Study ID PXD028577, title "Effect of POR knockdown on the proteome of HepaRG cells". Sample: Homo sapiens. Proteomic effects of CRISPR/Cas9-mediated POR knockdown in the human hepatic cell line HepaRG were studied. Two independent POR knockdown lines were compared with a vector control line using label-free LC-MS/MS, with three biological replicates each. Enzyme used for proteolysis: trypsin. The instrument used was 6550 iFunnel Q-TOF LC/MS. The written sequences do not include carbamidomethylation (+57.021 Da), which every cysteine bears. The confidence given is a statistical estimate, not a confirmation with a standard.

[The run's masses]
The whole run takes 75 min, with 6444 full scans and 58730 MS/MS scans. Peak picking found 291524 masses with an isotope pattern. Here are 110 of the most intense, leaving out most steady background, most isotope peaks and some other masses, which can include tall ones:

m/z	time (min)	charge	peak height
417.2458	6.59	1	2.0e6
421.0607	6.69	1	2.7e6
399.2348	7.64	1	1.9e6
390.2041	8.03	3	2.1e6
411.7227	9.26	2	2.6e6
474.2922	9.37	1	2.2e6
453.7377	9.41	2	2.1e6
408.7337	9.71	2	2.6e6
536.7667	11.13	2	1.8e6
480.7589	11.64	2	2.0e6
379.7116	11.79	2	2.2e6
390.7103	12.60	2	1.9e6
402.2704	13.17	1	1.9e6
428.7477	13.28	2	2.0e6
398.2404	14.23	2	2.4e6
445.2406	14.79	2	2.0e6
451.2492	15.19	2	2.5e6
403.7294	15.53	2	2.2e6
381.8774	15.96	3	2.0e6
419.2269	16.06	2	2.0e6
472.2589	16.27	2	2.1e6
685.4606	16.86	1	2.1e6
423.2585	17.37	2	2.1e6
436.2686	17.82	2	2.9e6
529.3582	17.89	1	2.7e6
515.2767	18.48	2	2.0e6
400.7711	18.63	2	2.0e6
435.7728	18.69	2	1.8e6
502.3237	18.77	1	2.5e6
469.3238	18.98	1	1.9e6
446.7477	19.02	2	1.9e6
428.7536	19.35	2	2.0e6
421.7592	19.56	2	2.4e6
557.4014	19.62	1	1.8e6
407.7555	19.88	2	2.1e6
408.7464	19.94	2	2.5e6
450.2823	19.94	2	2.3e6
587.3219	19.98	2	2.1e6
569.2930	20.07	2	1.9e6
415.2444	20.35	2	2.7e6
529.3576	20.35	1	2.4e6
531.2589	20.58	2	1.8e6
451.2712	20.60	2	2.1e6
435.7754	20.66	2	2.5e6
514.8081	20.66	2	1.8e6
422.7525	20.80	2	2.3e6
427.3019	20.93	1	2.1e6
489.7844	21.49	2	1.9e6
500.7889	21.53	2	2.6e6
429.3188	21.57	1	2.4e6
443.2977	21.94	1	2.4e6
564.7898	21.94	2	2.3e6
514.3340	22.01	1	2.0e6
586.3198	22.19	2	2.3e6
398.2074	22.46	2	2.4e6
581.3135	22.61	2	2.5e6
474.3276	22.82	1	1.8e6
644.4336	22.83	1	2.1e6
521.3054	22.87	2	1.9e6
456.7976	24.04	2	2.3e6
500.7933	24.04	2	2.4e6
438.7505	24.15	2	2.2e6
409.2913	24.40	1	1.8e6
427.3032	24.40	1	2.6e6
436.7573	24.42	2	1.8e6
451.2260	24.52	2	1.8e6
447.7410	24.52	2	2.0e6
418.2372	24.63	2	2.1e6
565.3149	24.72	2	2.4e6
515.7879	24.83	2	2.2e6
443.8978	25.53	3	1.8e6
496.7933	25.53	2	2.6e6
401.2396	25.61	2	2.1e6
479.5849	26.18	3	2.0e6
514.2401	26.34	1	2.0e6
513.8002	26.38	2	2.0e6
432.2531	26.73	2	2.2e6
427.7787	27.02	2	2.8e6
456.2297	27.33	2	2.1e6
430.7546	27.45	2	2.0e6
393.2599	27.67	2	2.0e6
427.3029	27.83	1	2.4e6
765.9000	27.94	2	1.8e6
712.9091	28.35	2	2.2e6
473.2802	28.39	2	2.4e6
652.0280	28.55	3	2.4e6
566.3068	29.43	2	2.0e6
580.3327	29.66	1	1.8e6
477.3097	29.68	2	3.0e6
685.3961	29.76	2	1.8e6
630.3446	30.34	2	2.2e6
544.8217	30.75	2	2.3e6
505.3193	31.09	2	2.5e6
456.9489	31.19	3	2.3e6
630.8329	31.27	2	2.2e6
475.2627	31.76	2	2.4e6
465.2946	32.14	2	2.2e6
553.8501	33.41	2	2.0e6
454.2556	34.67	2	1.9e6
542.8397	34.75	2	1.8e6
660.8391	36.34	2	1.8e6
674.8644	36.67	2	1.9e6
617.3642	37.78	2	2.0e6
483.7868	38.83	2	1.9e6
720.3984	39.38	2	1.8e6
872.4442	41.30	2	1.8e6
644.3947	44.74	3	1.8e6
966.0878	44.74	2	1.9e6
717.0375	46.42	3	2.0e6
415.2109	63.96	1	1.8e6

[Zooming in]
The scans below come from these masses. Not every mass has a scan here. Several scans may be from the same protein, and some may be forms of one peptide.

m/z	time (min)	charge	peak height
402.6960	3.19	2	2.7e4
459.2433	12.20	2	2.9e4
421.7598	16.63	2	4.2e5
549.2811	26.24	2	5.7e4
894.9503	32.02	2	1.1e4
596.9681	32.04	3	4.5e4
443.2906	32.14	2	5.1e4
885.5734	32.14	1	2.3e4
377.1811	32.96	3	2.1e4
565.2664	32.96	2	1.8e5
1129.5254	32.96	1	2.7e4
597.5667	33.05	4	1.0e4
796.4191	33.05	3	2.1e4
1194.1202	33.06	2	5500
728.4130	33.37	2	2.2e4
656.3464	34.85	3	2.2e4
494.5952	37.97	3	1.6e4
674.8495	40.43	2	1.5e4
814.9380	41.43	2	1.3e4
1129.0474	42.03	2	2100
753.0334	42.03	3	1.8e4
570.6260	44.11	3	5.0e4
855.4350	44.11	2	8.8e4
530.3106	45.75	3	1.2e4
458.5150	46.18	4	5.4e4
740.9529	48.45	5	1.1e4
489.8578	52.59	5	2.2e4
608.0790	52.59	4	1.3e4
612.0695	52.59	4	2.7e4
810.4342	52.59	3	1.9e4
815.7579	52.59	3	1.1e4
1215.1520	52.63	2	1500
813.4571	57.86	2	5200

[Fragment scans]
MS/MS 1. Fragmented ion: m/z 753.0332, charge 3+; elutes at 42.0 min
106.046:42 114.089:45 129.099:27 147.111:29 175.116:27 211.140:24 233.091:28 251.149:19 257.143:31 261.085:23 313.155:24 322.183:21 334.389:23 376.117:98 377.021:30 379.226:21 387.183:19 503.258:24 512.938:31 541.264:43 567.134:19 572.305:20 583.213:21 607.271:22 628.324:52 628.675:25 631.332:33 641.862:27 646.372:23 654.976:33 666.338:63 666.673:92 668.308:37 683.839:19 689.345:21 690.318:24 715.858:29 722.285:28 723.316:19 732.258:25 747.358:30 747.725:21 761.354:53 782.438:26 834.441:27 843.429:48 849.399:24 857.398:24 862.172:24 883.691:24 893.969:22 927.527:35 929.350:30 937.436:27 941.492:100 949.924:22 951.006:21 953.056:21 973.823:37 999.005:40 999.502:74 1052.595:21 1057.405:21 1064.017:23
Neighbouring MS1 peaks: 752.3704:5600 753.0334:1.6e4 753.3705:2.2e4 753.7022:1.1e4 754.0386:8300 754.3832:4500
Peaks accounted for: 941.49 -> y(17) 2+, 376.12 -> b(3), 666.67 -> y(18) 3+ isotope, 999.50 -> y(18) 2+ isotope, 666.34 -> y(18) 3+, 843.43 -> y(15) 2+, 999.01 -> y(18) 2+, 927.53 -> y(9), 747.36 -> p-NH3 3+, 147.11 -> y(1)
Match: MEDPVCENEILATLHAISSK
ID confidence: 90%

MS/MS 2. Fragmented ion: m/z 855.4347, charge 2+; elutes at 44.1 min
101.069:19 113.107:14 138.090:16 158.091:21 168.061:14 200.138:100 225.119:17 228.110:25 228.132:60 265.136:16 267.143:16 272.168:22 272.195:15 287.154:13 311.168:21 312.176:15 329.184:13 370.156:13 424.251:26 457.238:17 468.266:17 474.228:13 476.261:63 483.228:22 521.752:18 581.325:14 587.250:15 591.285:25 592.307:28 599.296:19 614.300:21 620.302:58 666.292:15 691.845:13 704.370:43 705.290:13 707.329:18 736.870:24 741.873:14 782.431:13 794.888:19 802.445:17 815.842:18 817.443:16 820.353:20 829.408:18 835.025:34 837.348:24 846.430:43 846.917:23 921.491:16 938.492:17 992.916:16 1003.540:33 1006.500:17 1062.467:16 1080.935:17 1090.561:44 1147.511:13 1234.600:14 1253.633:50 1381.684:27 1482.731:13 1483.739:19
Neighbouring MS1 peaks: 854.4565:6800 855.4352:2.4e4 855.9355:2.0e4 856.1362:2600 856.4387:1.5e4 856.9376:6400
Peaks accounted for: 200.14 -> a(2), 476.26 -> y(4), 228.13 -> b(2), 620.30 -> b(5), 1253.63 -> y(10), 1090.56 -> y(9), 846.43 -> p-H2O 2+, 704.37 -> y(6), 1003.54 -> y(8), 592.31 -> a(5), 1381.68 -> y(11), 591.29 -> y(5), 846.92 -> p-NH3 2+, 272.17 -> y(2), 311.17 -> b(3)-H2O, 158.09 -> y(1)-NH3, 1483.74 -> y(12) isotope, 101.07 -> Q immonium, 707.33 -> b(6), 1006.50 -> b(8), 457.24 -> b(4), 817.44 -> y(7), 1234.60 -> b(10), 741.87 -> y(12) 2+, 1482.73 -> y(12), 329.18 -> b(3)
Match: NLTQYSWLLDGFPR
ID confidence: 99%

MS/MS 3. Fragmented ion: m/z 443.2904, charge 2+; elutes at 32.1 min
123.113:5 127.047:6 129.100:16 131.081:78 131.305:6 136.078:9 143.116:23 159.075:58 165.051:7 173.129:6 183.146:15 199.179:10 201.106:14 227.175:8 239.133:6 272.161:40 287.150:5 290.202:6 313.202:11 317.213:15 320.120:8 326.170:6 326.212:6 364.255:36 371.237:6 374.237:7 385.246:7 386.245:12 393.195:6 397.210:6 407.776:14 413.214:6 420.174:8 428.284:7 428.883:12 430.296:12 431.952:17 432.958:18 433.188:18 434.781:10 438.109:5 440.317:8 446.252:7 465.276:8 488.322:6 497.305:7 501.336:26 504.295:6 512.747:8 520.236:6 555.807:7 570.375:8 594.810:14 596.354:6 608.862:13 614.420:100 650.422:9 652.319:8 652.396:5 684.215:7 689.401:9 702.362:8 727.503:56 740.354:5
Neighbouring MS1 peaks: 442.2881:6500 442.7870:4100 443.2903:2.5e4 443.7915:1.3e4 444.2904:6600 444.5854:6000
Peaks accounted for: 614.42 -> y(6), 131.08 -> a(2), 159.08 -> b(2), 727.50 -> y(7), 272.16 -> b(3), 364.26 -> y(7) 2+, 501.34 -> y(5), 129.10 -> y(1)-H2O, 317.21 -> y(3), 430.30 -> y(4), 434.78 -> p-NH3 2+, 199.18 -> int. LL-CO, 227.18 -> int. LL, 385.25 -> b(4)
Match: SALLALGLK
ID confidence: 99%

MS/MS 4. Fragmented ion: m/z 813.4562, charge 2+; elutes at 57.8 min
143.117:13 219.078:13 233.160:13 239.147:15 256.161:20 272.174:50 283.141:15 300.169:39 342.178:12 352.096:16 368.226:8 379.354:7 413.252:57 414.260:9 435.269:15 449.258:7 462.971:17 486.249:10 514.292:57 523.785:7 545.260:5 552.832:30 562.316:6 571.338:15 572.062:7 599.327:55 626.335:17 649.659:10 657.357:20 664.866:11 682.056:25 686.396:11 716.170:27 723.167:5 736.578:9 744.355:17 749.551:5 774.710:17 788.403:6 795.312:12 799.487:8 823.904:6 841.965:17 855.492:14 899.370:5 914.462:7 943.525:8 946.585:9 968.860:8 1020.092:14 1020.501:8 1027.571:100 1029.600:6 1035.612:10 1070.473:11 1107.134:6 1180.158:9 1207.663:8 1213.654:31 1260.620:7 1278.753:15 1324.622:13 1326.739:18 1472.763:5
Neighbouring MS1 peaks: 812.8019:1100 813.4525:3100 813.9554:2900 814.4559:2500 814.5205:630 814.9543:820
Peaks accounted for: 1027.57 -> y(9), 413.25 -> b(3), 514.29 -> y(9) 2+, 599.33 -> b(4), 272.17 -> y(2), 300.17 -> b(2), 1213.65 -> y(10), 1326.74 -> y(11), 571.34 -> a(4), 686.40 -> y(6), 799.49 -> y(7)
Match: WLLWPMLFPVAPR
ID confidence: 99%

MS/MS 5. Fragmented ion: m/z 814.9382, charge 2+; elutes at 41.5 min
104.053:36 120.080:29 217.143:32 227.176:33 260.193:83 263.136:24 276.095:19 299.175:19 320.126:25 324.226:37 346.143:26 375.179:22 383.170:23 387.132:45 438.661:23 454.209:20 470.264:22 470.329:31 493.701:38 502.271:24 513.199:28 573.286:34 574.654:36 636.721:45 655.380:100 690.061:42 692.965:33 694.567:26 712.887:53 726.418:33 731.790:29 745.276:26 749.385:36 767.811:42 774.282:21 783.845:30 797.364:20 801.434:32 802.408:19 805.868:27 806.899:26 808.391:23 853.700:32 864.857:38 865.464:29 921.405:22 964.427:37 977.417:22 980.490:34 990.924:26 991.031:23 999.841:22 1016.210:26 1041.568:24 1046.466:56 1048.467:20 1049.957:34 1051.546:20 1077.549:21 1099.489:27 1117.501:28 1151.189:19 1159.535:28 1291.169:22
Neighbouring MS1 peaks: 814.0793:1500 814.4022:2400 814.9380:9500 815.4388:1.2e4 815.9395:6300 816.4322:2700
Peaks accounted for: 655.38 -> y(11) 2+, 260.19 -> y(2), 1046.47 -> b(9), 712.89 -> y(12) 2+, 387.13 -> int. PEC, 324.23 -> int. ILP, 470.33 -> y(4), 120.08 -> F immonium, 1159.54 -> b(10), 320.13 -> b(3)
Match: FGDPECQVILPLLK
ID confidence: 90%

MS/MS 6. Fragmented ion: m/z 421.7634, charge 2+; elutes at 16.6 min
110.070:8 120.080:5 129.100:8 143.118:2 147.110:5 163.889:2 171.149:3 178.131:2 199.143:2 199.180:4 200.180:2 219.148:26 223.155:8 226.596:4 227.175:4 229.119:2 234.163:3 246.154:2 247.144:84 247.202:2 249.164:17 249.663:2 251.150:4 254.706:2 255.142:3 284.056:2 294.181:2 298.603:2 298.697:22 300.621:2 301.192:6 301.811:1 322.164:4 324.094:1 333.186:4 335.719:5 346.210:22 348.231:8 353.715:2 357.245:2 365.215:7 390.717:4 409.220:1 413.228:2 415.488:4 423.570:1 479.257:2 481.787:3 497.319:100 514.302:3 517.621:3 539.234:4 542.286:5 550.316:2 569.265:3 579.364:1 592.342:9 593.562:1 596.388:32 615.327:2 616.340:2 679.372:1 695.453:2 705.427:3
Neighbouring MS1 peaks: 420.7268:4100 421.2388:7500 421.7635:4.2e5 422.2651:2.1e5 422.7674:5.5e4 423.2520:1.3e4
Peaks accounted for: no ion series assigned
Match: no confident match

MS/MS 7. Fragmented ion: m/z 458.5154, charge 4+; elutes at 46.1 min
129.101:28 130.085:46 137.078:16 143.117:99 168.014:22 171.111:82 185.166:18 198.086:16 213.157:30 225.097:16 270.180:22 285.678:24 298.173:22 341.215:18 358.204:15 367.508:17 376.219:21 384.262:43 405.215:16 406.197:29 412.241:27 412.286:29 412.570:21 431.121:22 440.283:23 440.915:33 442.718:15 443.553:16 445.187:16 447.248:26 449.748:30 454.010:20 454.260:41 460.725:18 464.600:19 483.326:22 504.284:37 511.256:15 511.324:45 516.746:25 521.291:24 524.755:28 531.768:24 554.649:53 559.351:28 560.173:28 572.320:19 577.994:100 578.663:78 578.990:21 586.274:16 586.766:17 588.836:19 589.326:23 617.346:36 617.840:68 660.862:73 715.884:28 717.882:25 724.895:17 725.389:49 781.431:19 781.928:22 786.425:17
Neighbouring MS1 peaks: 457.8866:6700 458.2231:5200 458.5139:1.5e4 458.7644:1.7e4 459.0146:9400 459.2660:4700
Peaks accounted for: 577.99 -> y(17) 3+, 660.86 -> y(12) 2+, 130.09 -> y(1)-NH3, 511.32 -> b(6), 454.26 -> p-NH3 4+, 440.92 -> y(12) 3+, 213.16 -> b(2), 412.29 -> a(5), 129.10 -> y(1)-H2O, 715.88 -> y(14)-H2O 2+, 521.29 -> y(15) 3+, 440.28 -> b(5), 781.93 -> y(15) 2+ isotope, 270.18 -> b(3), 483.33 -> a(6), 454.01 -> p-H2O 4+, 781.43 -> y(15) 2+, 464.60 -> y(13) 3+, 341.22 -> int. LGLG, 185.17 -> a(2), 724.90 -> y(14) 2+
Match: VLGLGAFGFQLKEVPAGK
ID confidence: 25%

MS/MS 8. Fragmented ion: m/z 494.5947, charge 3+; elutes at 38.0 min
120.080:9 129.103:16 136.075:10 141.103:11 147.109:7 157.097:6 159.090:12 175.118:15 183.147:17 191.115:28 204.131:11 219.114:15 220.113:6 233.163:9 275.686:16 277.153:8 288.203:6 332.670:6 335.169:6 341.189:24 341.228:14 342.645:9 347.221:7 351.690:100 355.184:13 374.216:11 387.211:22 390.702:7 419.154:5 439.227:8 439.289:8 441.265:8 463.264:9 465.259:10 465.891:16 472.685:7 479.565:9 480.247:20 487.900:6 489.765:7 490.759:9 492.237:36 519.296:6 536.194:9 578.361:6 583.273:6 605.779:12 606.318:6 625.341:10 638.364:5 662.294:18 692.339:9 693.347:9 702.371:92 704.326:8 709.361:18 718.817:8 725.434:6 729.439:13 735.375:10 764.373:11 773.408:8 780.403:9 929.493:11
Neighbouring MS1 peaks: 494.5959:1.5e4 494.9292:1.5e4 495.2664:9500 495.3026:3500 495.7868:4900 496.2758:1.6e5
Peaks accounted for: 351.69 -> y(5) 2+, 702.37 -> y(5), 492.24 -> y(3), 191.12 -> a(2), 387.21 -> y(6) 2+, 709.36 -> b(6), 129.10 -> int. GV-CO, 175.12 -> y(1), 219.11 -> b(2), 355.18 -> b(6) 2+, 159.09 -> W immonium, 929.49 -> y(8), 465.26 -> y(8) 2+, 136.08 -> Y immonium, 780.40 -> b(7), 120.08 -> F immonium, 692.34 -> b(6)-NH3, 773.41 -> y(6), 439.23 -> b(8) 2+, 390.70 -> b(7) 2+, 157.10 -> int. GV, 335.17 -> int. YK(+43.01)
Match: AFYK(+43.01)GVAPLWMR
ID confidence: 50%
Other contenders: (+43.01)-AFYKGVAPLWMR (prob. 25%)

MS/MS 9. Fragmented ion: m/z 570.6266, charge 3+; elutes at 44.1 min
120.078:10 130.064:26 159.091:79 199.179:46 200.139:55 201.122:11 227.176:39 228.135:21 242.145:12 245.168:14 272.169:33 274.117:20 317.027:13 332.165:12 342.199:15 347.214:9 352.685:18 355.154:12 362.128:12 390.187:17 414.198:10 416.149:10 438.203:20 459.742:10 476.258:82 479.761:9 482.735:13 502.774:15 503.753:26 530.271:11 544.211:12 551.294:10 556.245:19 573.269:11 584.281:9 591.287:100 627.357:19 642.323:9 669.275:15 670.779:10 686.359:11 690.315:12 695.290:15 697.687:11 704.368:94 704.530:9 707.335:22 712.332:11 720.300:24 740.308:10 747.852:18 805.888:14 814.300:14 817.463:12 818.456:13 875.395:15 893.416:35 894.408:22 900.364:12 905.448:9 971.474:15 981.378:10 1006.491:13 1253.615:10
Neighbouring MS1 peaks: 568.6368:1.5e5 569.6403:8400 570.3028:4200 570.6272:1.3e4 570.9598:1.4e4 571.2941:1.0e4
Same neutral mass as scan 2, in a different charge state and at about the same time. Shared peaks include scan 2's b(6), b(8), y(2), y(4), y(5), y(6), y(7) and y(10).
Peaks accounted for: 591.29 -> y(5), 704.37 -> y(6), 476.26 -> y(4), 159.09 -> W immonium, 200.14 -> a(2), 199.18 -> int. LL-CO, 227.18 -> int. LL, 893.42 -> b(7), 272.17 -> y(2), 707.34 -> b(6), 228.14 -> b(2), 274.12 -> int. SW, 352.69 -> y(6) 2+, 875.40 -> b(7)-H2O, 342.20 -> int. LLD, 1006.49 -> b(8), 817.46 -> y(7), 690.32 -> b(6)-NH3, 686.36 -> y(6)-H2O, 573.27 -> y(5)-H2O, 1253.62 -> y(10), 120.08 -> F immonium
Match: NLTQYSWLLDGFPR
ID confidence: 99%

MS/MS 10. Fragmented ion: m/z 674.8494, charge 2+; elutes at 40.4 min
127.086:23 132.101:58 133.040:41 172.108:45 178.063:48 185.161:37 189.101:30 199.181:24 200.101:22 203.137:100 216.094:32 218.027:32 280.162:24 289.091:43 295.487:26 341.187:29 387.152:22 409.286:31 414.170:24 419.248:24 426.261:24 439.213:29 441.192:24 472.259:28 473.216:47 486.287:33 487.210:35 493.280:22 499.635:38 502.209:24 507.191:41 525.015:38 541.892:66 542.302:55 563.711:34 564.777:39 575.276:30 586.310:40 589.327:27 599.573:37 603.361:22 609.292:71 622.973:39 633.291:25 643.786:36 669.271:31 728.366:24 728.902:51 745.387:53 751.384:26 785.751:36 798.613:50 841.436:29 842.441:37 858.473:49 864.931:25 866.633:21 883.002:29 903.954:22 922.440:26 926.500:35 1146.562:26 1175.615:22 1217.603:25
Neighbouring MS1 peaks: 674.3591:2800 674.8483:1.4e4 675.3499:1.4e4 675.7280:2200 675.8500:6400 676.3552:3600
Peaks accounted for: 203.14 -> y(2), 132.10 -> y(1), 745.39 -> b(7), 858.47 -> b(8), 473.22 -> y(4)-H2O, 841.44 -> b(8)-NH3, 751.38 -> y(6), 922.44 -> y(8), 1146.56 -> b(10), 1217.60 -> b(11), 728.37 -> b(7)-NH3, 199.18 -> a(2)
Match: LLEAGNFICQAL
ID confidence: 99%

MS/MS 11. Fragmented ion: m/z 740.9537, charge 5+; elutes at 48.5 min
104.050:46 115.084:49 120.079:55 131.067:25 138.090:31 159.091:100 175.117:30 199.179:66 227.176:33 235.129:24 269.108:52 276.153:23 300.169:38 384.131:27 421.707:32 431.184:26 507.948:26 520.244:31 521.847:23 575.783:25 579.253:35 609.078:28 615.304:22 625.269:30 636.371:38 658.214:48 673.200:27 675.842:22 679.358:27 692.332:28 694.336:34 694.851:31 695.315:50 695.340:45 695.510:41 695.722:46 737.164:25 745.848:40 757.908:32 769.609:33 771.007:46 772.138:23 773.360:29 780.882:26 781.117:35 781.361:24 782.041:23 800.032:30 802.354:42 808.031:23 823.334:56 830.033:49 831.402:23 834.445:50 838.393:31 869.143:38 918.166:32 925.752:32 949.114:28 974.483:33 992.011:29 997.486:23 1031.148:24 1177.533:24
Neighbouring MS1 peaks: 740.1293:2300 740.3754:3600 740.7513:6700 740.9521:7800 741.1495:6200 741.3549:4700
Peaks accounted for: no ion series assigned
Match: unidentified

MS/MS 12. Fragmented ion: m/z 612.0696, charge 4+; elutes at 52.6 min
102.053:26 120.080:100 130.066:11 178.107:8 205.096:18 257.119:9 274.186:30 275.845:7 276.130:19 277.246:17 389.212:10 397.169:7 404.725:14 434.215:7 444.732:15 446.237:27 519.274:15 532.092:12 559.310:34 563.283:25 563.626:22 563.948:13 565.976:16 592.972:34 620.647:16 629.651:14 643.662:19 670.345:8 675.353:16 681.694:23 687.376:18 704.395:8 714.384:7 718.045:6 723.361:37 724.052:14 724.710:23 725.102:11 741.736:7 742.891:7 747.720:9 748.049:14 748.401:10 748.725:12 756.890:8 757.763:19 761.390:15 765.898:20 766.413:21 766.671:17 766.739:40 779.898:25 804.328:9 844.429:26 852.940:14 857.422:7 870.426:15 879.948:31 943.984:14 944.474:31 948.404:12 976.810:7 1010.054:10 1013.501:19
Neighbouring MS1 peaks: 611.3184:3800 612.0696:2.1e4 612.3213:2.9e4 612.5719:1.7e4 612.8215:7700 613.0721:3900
Peaks accounted for: 120.08 -> F immonium, 766.74 -> y(22) 3+, 559.31 -> y(5), 879.95 -> b(17) 2+, 274.19 -> y(2), 446.24 -> y(4), 844.43 -> b(16) 2+, 276.13 -> b(3), 643.66 -> y(18) 3+, 687.38 -> y(6), 205.10 -> b(2), 519.27 -> b(10) 2+, 724.05 -> y(20) 3+, 943.98 -> b(18) 2+, 748.05 -> y(21) 3+ isotope, 389.21 -> y(3), 747.72 -> y(21) 3+, 670.35 -> y(6)-NH3, 704.40 -> b(14) 2+
Match: FGAQLAHIQALISGIEAQLGDVR with a potassium ion in place of a proton (+37.956 Da) (unlocalised)
ID confidence: 90%

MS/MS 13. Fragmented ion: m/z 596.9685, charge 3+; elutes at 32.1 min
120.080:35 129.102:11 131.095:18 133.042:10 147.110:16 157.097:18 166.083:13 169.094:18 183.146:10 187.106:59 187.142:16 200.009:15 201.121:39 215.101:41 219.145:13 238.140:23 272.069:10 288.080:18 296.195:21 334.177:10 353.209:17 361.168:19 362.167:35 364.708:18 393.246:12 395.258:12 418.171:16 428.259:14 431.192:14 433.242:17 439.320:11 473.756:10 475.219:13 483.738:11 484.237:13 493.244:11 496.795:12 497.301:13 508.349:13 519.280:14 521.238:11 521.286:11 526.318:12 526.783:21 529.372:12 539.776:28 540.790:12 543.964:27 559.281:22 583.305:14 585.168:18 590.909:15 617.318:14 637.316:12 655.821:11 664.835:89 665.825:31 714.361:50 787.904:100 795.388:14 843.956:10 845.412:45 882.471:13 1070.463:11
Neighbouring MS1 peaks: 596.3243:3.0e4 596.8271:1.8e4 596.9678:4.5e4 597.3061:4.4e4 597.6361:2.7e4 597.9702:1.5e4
Peaks accounted for: 787.90 -> y(15) 2+, 664.84 -> y(13) 2+, 187.11 -> a(2), 714.36 -> y(14) 2+, 845.41 -> y(16) 2+, 215.10 -> b(2), 120.08 -> F immonium, 362.17 -> b(3), 147.11 -> y(1), 655.82 -> y(13)-H2O 2+, 129.10 -> y(1)-H2O, 334.18 -> a(3), 133.04 -> C(cam) immonium
Match: VDFVSGLHTLCGAGDIK
ID confidence: 90%

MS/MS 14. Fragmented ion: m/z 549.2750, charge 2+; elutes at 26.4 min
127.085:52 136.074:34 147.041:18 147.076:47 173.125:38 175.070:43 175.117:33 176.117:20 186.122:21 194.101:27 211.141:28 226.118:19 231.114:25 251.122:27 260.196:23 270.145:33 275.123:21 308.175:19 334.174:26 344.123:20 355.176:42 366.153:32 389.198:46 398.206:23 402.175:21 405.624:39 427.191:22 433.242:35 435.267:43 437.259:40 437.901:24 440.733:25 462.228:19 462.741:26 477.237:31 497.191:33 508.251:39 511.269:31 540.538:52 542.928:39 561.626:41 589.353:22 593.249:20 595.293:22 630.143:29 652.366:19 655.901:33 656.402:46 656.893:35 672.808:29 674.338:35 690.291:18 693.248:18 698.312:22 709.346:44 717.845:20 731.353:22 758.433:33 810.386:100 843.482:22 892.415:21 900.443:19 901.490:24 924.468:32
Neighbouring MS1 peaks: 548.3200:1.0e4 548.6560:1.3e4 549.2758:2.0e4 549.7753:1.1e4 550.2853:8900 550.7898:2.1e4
Peaks accounted for: 810.39 -> y(6), 147.08 -> a(2), 389.20 -> b(4), 709.35 -> y(5), 175.07 -> b(2), 435.27 -> y(3), 355.18 -> y(5) 2+, 175.12 -> y(1), 270.15 -> b(3)-H2O, 595.29 -> y(4)
Match: SSLTNCLFR
ID confidence: 99%

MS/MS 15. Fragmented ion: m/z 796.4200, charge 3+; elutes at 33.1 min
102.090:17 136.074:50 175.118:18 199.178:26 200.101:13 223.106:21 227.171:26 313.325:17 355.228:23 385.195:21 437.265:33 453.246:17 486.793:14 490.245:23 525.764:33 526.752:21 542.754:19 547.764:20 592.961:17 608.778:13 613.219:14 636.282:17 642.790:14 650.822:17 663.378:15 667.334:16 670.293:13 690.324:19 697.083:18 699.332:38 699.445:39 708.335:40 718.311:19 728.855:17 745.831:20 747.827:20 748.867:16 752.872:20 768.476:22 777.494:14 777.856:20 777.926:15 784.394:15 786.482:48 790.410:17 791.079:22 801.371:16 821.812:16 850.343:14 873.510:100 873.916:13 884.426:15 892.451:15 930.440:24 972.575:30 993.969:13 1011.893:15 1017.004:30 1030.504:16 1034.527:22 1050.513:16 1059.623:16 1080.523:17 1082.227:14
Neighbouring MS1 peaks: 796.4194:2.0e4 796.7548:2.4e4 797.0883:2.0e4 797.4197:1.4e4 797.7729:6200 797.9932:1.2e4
Peaks accounted for: 873.51 -> y(8), 136.07 -> Y immonium, 786.48 -> y(7), 708.34 -> b(14) 2+, 699.45 -> y(6), 699.33 -> b(14)-H2O 2+, 437.27 -> y(8) 2+, 972.58 -> y(9), 1017.00 -> y(20) 2+, 199.18 -> a(2), 227.17 -> b(2), 355.23 -> b(3), 768.48 -> y(7)-H2O, 547.76 -> b(11) 2+, 175.12 -> y(1), 790.41 -> p-H2O 3+, 1050.51 -> b(21) 2+, 801.37 -> b(16) 2+, 1059.62 -> y(10), 748.87 -> b(15)-H2O 2+, 892.45 -> y(18)-H2O 2+, 486.79 -> y(9) 2+, 993.97 -> b(20) 2+, 200.10 -> int. QA
Match: ILQACGGHSLGAYSVSSGIQLIR
ID confidence: 99%

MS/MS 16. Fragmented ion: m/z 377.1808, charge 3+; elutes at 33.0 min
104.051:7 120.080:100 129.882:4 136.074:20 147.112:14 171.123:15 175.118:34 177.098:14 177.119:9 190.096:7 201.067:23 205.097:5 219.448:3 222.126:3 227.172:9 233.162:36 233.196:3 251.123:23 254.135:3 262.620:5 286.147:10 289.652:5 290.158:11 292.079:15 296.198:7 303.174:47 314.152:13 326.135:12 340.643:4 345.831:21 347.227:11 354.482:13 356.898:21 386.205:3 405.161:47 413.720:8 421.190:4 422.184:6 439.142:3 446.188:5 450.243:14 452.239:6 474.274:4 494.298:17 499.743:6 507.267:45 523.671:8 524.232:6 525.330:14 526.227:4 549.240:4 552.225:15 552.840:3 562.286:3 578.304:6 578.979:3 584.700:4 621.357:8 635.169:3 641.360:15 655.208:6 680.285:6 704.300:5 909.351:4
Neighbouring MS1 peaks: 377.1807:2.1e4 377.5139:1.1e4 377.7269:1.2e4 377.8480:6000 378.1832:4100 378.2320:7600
Peaks accounted for: 120.08 -> F immonium, 303.17 -> y(2), 405.16 -> b(3), 507.27 -> y(4), 175.12 -> y(1), 292.08 -> b(2), 552.23 -> b(4), 450.24 -> y(3), 286.15 -> y(2)-NH3, 104.05 -> M immonium, 578.30 -> y(5), 499.74 -> y(8) 2+, 524.23 -> a(4), 680.29 -> b(6), 205.10 -> int. GF, 289.65 -> y(5) 2+, 421.19 -> int. CLF, 254.14 -> y(4) 2+
Match: MCLFAGFQR
ID confidence: 99%

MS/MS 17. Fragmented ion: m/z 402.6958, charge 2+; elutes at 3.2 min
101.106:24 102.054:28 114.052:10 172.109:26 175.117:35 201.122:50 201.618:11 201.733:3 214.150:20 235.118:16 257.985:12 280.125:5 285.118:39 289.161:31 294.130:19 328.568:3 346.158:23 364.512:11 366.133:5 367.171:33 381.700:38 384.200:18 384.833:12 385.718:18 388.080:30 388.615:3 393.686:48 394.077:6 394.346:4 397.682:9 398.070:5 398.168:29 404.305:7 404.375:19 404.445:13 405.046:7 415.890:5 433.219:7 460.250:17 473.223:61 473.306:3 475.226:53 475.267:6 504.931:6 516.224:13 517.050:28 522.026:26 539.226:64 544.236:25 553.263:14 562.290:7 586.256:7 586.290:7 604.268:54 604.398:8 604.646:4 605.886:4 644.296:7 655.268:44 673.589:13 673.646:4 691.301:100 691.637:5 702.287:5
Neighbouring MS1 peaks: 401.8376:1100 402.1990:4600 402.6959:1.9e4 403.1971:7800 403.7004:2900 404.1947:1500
Peaks accounted for: 691.30 -> y(6), 604.27 -> y(5), 475.23 -> y(4), 201.12 -> b(2), 393.69 -> p-H2O 2+, 175.12 -> y(1), 289.16 -> y(2), 102.05 -> E immonium, 346.16 -> y(6) 2+, 294.13 -> y(5)-NH3 2+, 516.22 -> b(5), 586.26 -> y(5)-H2O
Match: LSEADNR
ID confidence: 98%

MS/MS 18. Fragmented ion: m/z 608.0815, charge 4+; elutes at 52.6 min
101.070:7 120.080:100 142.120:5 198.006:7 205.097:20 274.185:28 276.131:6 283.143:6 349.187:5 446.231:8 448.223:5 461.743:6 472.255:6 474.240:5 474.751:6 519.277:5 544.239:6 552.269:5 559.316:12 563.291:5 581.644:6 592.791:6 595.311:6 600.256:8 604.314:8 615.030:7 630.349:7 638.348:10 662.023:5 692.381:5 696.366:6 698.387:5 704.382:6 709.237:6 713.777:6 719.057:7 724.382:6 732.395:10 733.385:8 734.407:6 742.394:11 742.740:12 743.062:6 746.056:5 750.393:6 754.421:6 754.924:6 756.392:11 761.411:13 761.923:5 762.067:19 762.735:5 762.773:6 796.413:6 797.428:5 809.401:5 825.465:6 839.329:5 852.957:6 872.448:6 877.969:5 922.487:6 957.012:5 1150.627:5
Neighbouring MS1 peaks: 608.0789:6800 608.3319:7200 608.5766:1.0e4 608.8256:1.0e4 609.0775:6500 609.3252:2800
Relative to scan 12, the neutral mass is about 15.95 Da lighter. Recurring here: that scan's b(2), b(3), b(10) 2+, b(14) 2+, y(2), y(4) and y(5). Shifted by that mass, divided by the ion's charge: that scan's y(18) 3+ to 638.35, y(21) 3+ to 742.39, y(22) 3+ to 761.41.
Peaks accounted for: 120.08 -> F immonium, 274.19 -> y(2), 205.10 -> b(2), 761.41 -> y(22) 3+, 559.32 -> y(5), 742.39 -> y(21) 3+, 732.40 -> y(14) 2+, 638.35 -> y(18) 3+, 446.23 -> y(4), 101.07 -> Q immonium, 474.75 -> b(9)-H2O 2+, 276.13 -> b(3), 796.41 -> y(15) 2+, 852.96 -> y(16) 2+, 704.38 -> b(14) 2+, 519.28 -> b(10) 2+, 1150.63 -> b(11), 957.01 -> y(18) 2+
Match: FGAQLAHIQALISGIEAQLGDVR and a sodium ion in place of a proton (+21.982 Da), position not fixed by the fragments
ID confidence: 90%

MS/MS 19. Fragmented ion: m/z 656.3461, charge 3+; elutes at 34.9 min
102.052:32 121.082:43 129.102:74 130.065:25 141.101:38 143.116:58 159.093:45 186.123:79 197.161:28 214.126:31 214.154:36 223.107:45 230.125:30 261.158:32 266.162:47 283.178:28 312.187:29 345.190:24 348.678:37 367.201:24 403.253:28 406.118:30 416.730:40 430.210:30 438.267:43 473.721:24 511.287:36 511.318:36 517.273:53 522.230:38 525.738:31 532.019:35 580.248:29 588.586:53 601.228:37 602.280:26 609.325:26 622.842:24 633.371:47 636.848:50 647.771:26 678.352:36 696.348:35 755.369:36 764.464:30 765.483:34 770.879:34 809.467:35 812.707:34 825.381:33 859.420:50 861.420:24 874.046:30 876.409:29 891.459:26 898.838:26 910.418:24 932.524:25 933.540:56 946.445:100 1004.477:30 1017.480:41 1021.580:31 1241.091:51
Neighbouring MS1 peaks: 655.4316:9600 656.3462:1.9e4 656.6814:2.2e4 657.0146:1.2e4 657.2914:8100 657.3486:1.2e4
Peaks accounted for: 946.45 -> y(8), 186.12 -> b(2), 129.10 -> y(1)-H2O, 859.42 -> y(7), 633.37 -> b(7)-H2O, 159.09 -> W immonium, 1017.48 -> y(9), 141.10 -> b(3)-H2O 2+, 348.68 -> y(6) 2+, 678.35 -> y(6)-H2O, 511.29 -> b(10) 2+, 696.35 -> y(6), 1021.58 -> b(10), 430.21 -> y(7) 2+, 764.46 -> b(8), 312.19 -> int. PTL, 891.46 -> y(16) 2+, 602.28 -> y(10) 2+, 609.33 -> y(5), 932.52 -> b(9)-H2O, 367.20 -> y(3), 473.72 -> y(8) 2+
Match: GKLPGPTLWASYSLEYGK
ID confidence: 90%

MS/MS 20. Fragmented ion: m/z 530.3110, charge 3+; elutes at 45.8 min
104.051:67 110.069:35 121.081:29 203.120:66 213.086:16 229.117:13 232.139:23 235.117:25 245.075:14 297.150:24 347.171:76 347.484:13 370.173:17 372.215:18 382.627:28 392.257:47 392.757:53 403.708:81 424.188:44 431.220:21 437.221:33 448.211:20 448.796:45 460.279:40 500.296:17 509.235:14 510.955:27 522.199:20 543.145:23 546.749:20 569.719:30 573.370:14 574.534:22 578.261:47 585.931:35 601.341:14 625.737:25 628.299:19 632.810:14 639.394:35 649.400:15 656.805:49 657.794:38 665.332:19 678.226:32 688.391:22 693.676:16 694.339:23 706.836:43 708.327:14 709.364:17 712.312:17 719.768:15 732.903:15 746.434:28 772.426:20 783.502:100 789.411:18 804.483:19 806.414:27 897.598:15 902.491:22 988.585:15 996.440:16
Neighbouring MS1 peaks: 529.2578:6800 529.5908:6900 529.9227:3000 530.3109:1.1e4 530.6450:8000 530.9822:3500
Peaks accounted for: no ion series assigned
Match: unassigned

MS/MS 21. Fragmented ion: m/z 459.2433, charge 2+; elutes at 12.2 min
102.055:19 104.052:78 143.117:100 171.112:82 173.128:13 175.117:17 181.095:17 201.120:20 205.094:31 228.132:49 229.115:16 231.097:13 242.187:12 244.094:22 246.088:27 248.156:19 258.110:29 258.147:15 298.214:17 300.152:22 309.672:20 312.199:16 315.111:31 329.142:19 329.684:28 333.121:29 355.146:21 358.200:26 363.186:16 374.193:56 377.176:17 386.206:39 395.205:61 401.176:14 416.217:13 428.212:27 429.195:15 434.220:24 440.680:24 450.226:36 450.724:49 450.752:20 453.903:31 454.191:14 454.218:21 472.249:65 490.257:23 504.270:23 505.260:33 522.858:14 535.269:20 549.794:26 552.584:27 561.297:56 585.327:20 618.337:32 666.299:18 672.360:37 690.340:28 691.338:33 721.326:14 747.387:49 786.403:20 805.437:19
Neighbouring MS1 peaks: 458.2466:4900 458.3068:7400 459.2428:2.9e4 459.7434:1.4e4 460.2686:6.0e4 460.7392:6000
Peaks accounted for: 143.12 -> a(2), 171.11 -> b(2), 374.19 -> y(6) 2+, 450.72 -> p-NH3 2+, 747.39 -> y(6), 377.18 -> y(3), 175.12 -> y(1), 363.19 -> b(7)-H2O 2+
Match: VAKNQSDR
ID confidence: 70%

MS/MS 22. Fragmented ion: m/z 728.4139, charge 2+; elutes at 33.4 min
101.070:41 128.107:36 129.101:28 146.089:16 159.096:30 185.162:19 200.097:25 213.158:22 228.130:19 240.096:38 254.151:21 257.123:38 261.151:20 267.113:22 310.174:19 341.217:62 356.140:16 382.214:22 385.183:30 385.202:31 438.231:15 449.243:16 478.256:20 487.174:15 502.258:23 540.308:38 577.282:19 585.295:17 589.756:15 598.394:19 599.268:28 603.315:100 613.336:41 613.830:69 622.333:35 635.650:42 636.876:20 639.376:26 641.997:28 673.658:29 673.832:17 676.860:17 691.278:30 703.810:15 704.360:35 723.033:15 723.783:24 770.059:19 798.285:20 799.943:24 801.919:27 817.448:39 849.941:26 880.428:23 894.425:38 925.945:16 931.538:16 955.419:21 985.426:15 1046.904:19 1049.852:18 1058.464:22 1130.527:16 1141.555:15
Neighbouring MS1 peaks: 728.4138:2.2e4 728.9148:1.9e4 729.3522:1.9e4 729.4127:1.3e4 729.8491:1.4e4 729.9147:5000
Peaks accounted for: 603.32 -> y(5), 613.83 -> y(11)-NH3 2+, 341.22 -> b(3), 101.07 -> Q immonium, 613.34 -> y(11)-H2O 2+, 817.45 -> y(7), 622.33 -> y(11) 2+, 704.36 -> y(6), 129.10 -> y(1)-H2O, 639.38 -> b(6), 213.16 -> b(2), 185.16 -> a(2), 585.30 -> y(5)-H2O
Match: LVQQGLLTPDMLK
ID confidence: 90%

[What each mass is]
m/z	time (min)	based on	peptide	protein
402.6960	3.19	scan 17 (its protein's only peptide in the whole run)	LSEADNR	SSR3 (rests on one peptide)
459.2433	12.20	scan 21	VAKNQSDR (uncertain)	NEB, if the peptide is right
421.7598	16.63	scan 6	unassigned	-
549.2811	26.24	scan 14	SSLTNCLFR	ABCC2
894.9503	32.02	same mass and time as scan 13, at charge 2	VDFVSGLHTLCGAGDIK	HGD
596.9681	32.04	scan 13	VDFVSGLHTLCGAGDIK	HGD
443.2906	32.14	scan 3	SALLALGLK	SF3A3
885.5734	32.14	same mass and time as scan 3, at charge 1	SALLALGLK	SF3A3
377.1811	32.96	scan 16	MCLFAGFQR	HNRNPU
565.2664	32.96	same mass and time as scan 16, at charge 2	MCLFAGFQR	HNRNPU
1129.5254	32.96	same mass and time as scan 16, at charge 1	MCLFAGFQR	HNRNPU
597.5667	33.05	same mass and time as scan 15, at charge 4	ILQACGGHSLGAYSVSSGIQLIR	GPT
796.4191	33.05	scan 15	ILQACGGHSLGAYSVSSGIQLIR	GPT
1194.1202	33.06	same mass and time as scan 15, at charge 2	ILQACGGHSLGAYSVSSGIQLIR	GPT
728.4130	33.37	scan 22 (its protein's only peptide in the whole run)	LVQQGLLTPDMLK	SUPV3L1 (rests on one peptide)
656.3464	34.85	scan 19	GKLPGPTLWASYSLEYGK	APRT
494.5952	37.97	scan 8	AFYK(+43.01)GVAPLWMR (uncertain)	SLC25A3, if the peptide is right
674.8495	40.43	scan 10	LLEAGNFICQAL	HMGCL
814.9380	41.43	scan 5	FGDPECQVILPLLK	GART
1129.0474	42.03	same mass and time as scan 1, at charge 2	MEDPVCENEILATLHAISSK	GLDC
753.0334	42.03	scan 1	MEDPVCENEILATLHAISSK	GLDC
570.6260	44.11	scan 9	NLTQYSWLLDGFPR	AK3
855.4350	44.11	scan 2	NLTQYSWLLDGFPR	AK3
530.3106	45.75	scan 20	unassigned	-
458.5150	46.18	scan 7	VLGLGAFGFQLKEVPAGK (only a guess)	BPNT1, if the peptide is right
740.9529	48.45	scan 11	unassigned	-
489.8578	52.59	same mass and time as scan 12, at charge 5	FGAQLAHIQALISGIEAQLGDVR + a potassium ion in place of a proton (+37.956 Da) (site open)	KRT19 (or a close relative)
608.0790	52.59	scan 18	FGAQLAHIQALISGIEAQLGDVR and a sodium ion in place of a proton (+21.982 Da), position not fixed by the fragments	KRT19 (or a close relative)
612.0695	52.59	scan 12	FGAQLAHIQALISGIEAQLGDVR and a potassium ion in place of a proton (+37.956 Da), position not fixed by the fragments	KRT19 (or a close relative)
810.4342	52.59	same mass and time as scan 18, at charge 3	FGAQLAHIQALISGIEAQLGDVR, carrying a sodium ion in place of a proton (+21.982 Da) at an undetermined site	KRT19 (or a close relative)
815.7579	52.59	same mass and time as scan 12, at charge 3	FGAQLAHIQALISGIEAQLGDVR + a potassium ion in place of a proton (+37.956 Da) (site open)	KRT19 (or a close relative)
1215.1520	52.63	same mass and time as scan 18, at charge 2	FGAQLAHIQALISGIEAQLGDVR plus a sodium ion in place of a proton (+21.982 Da), site not determined	KRT19 (or a close relative)
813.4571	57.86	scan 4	WLLWPMLFPVAPR	MOV10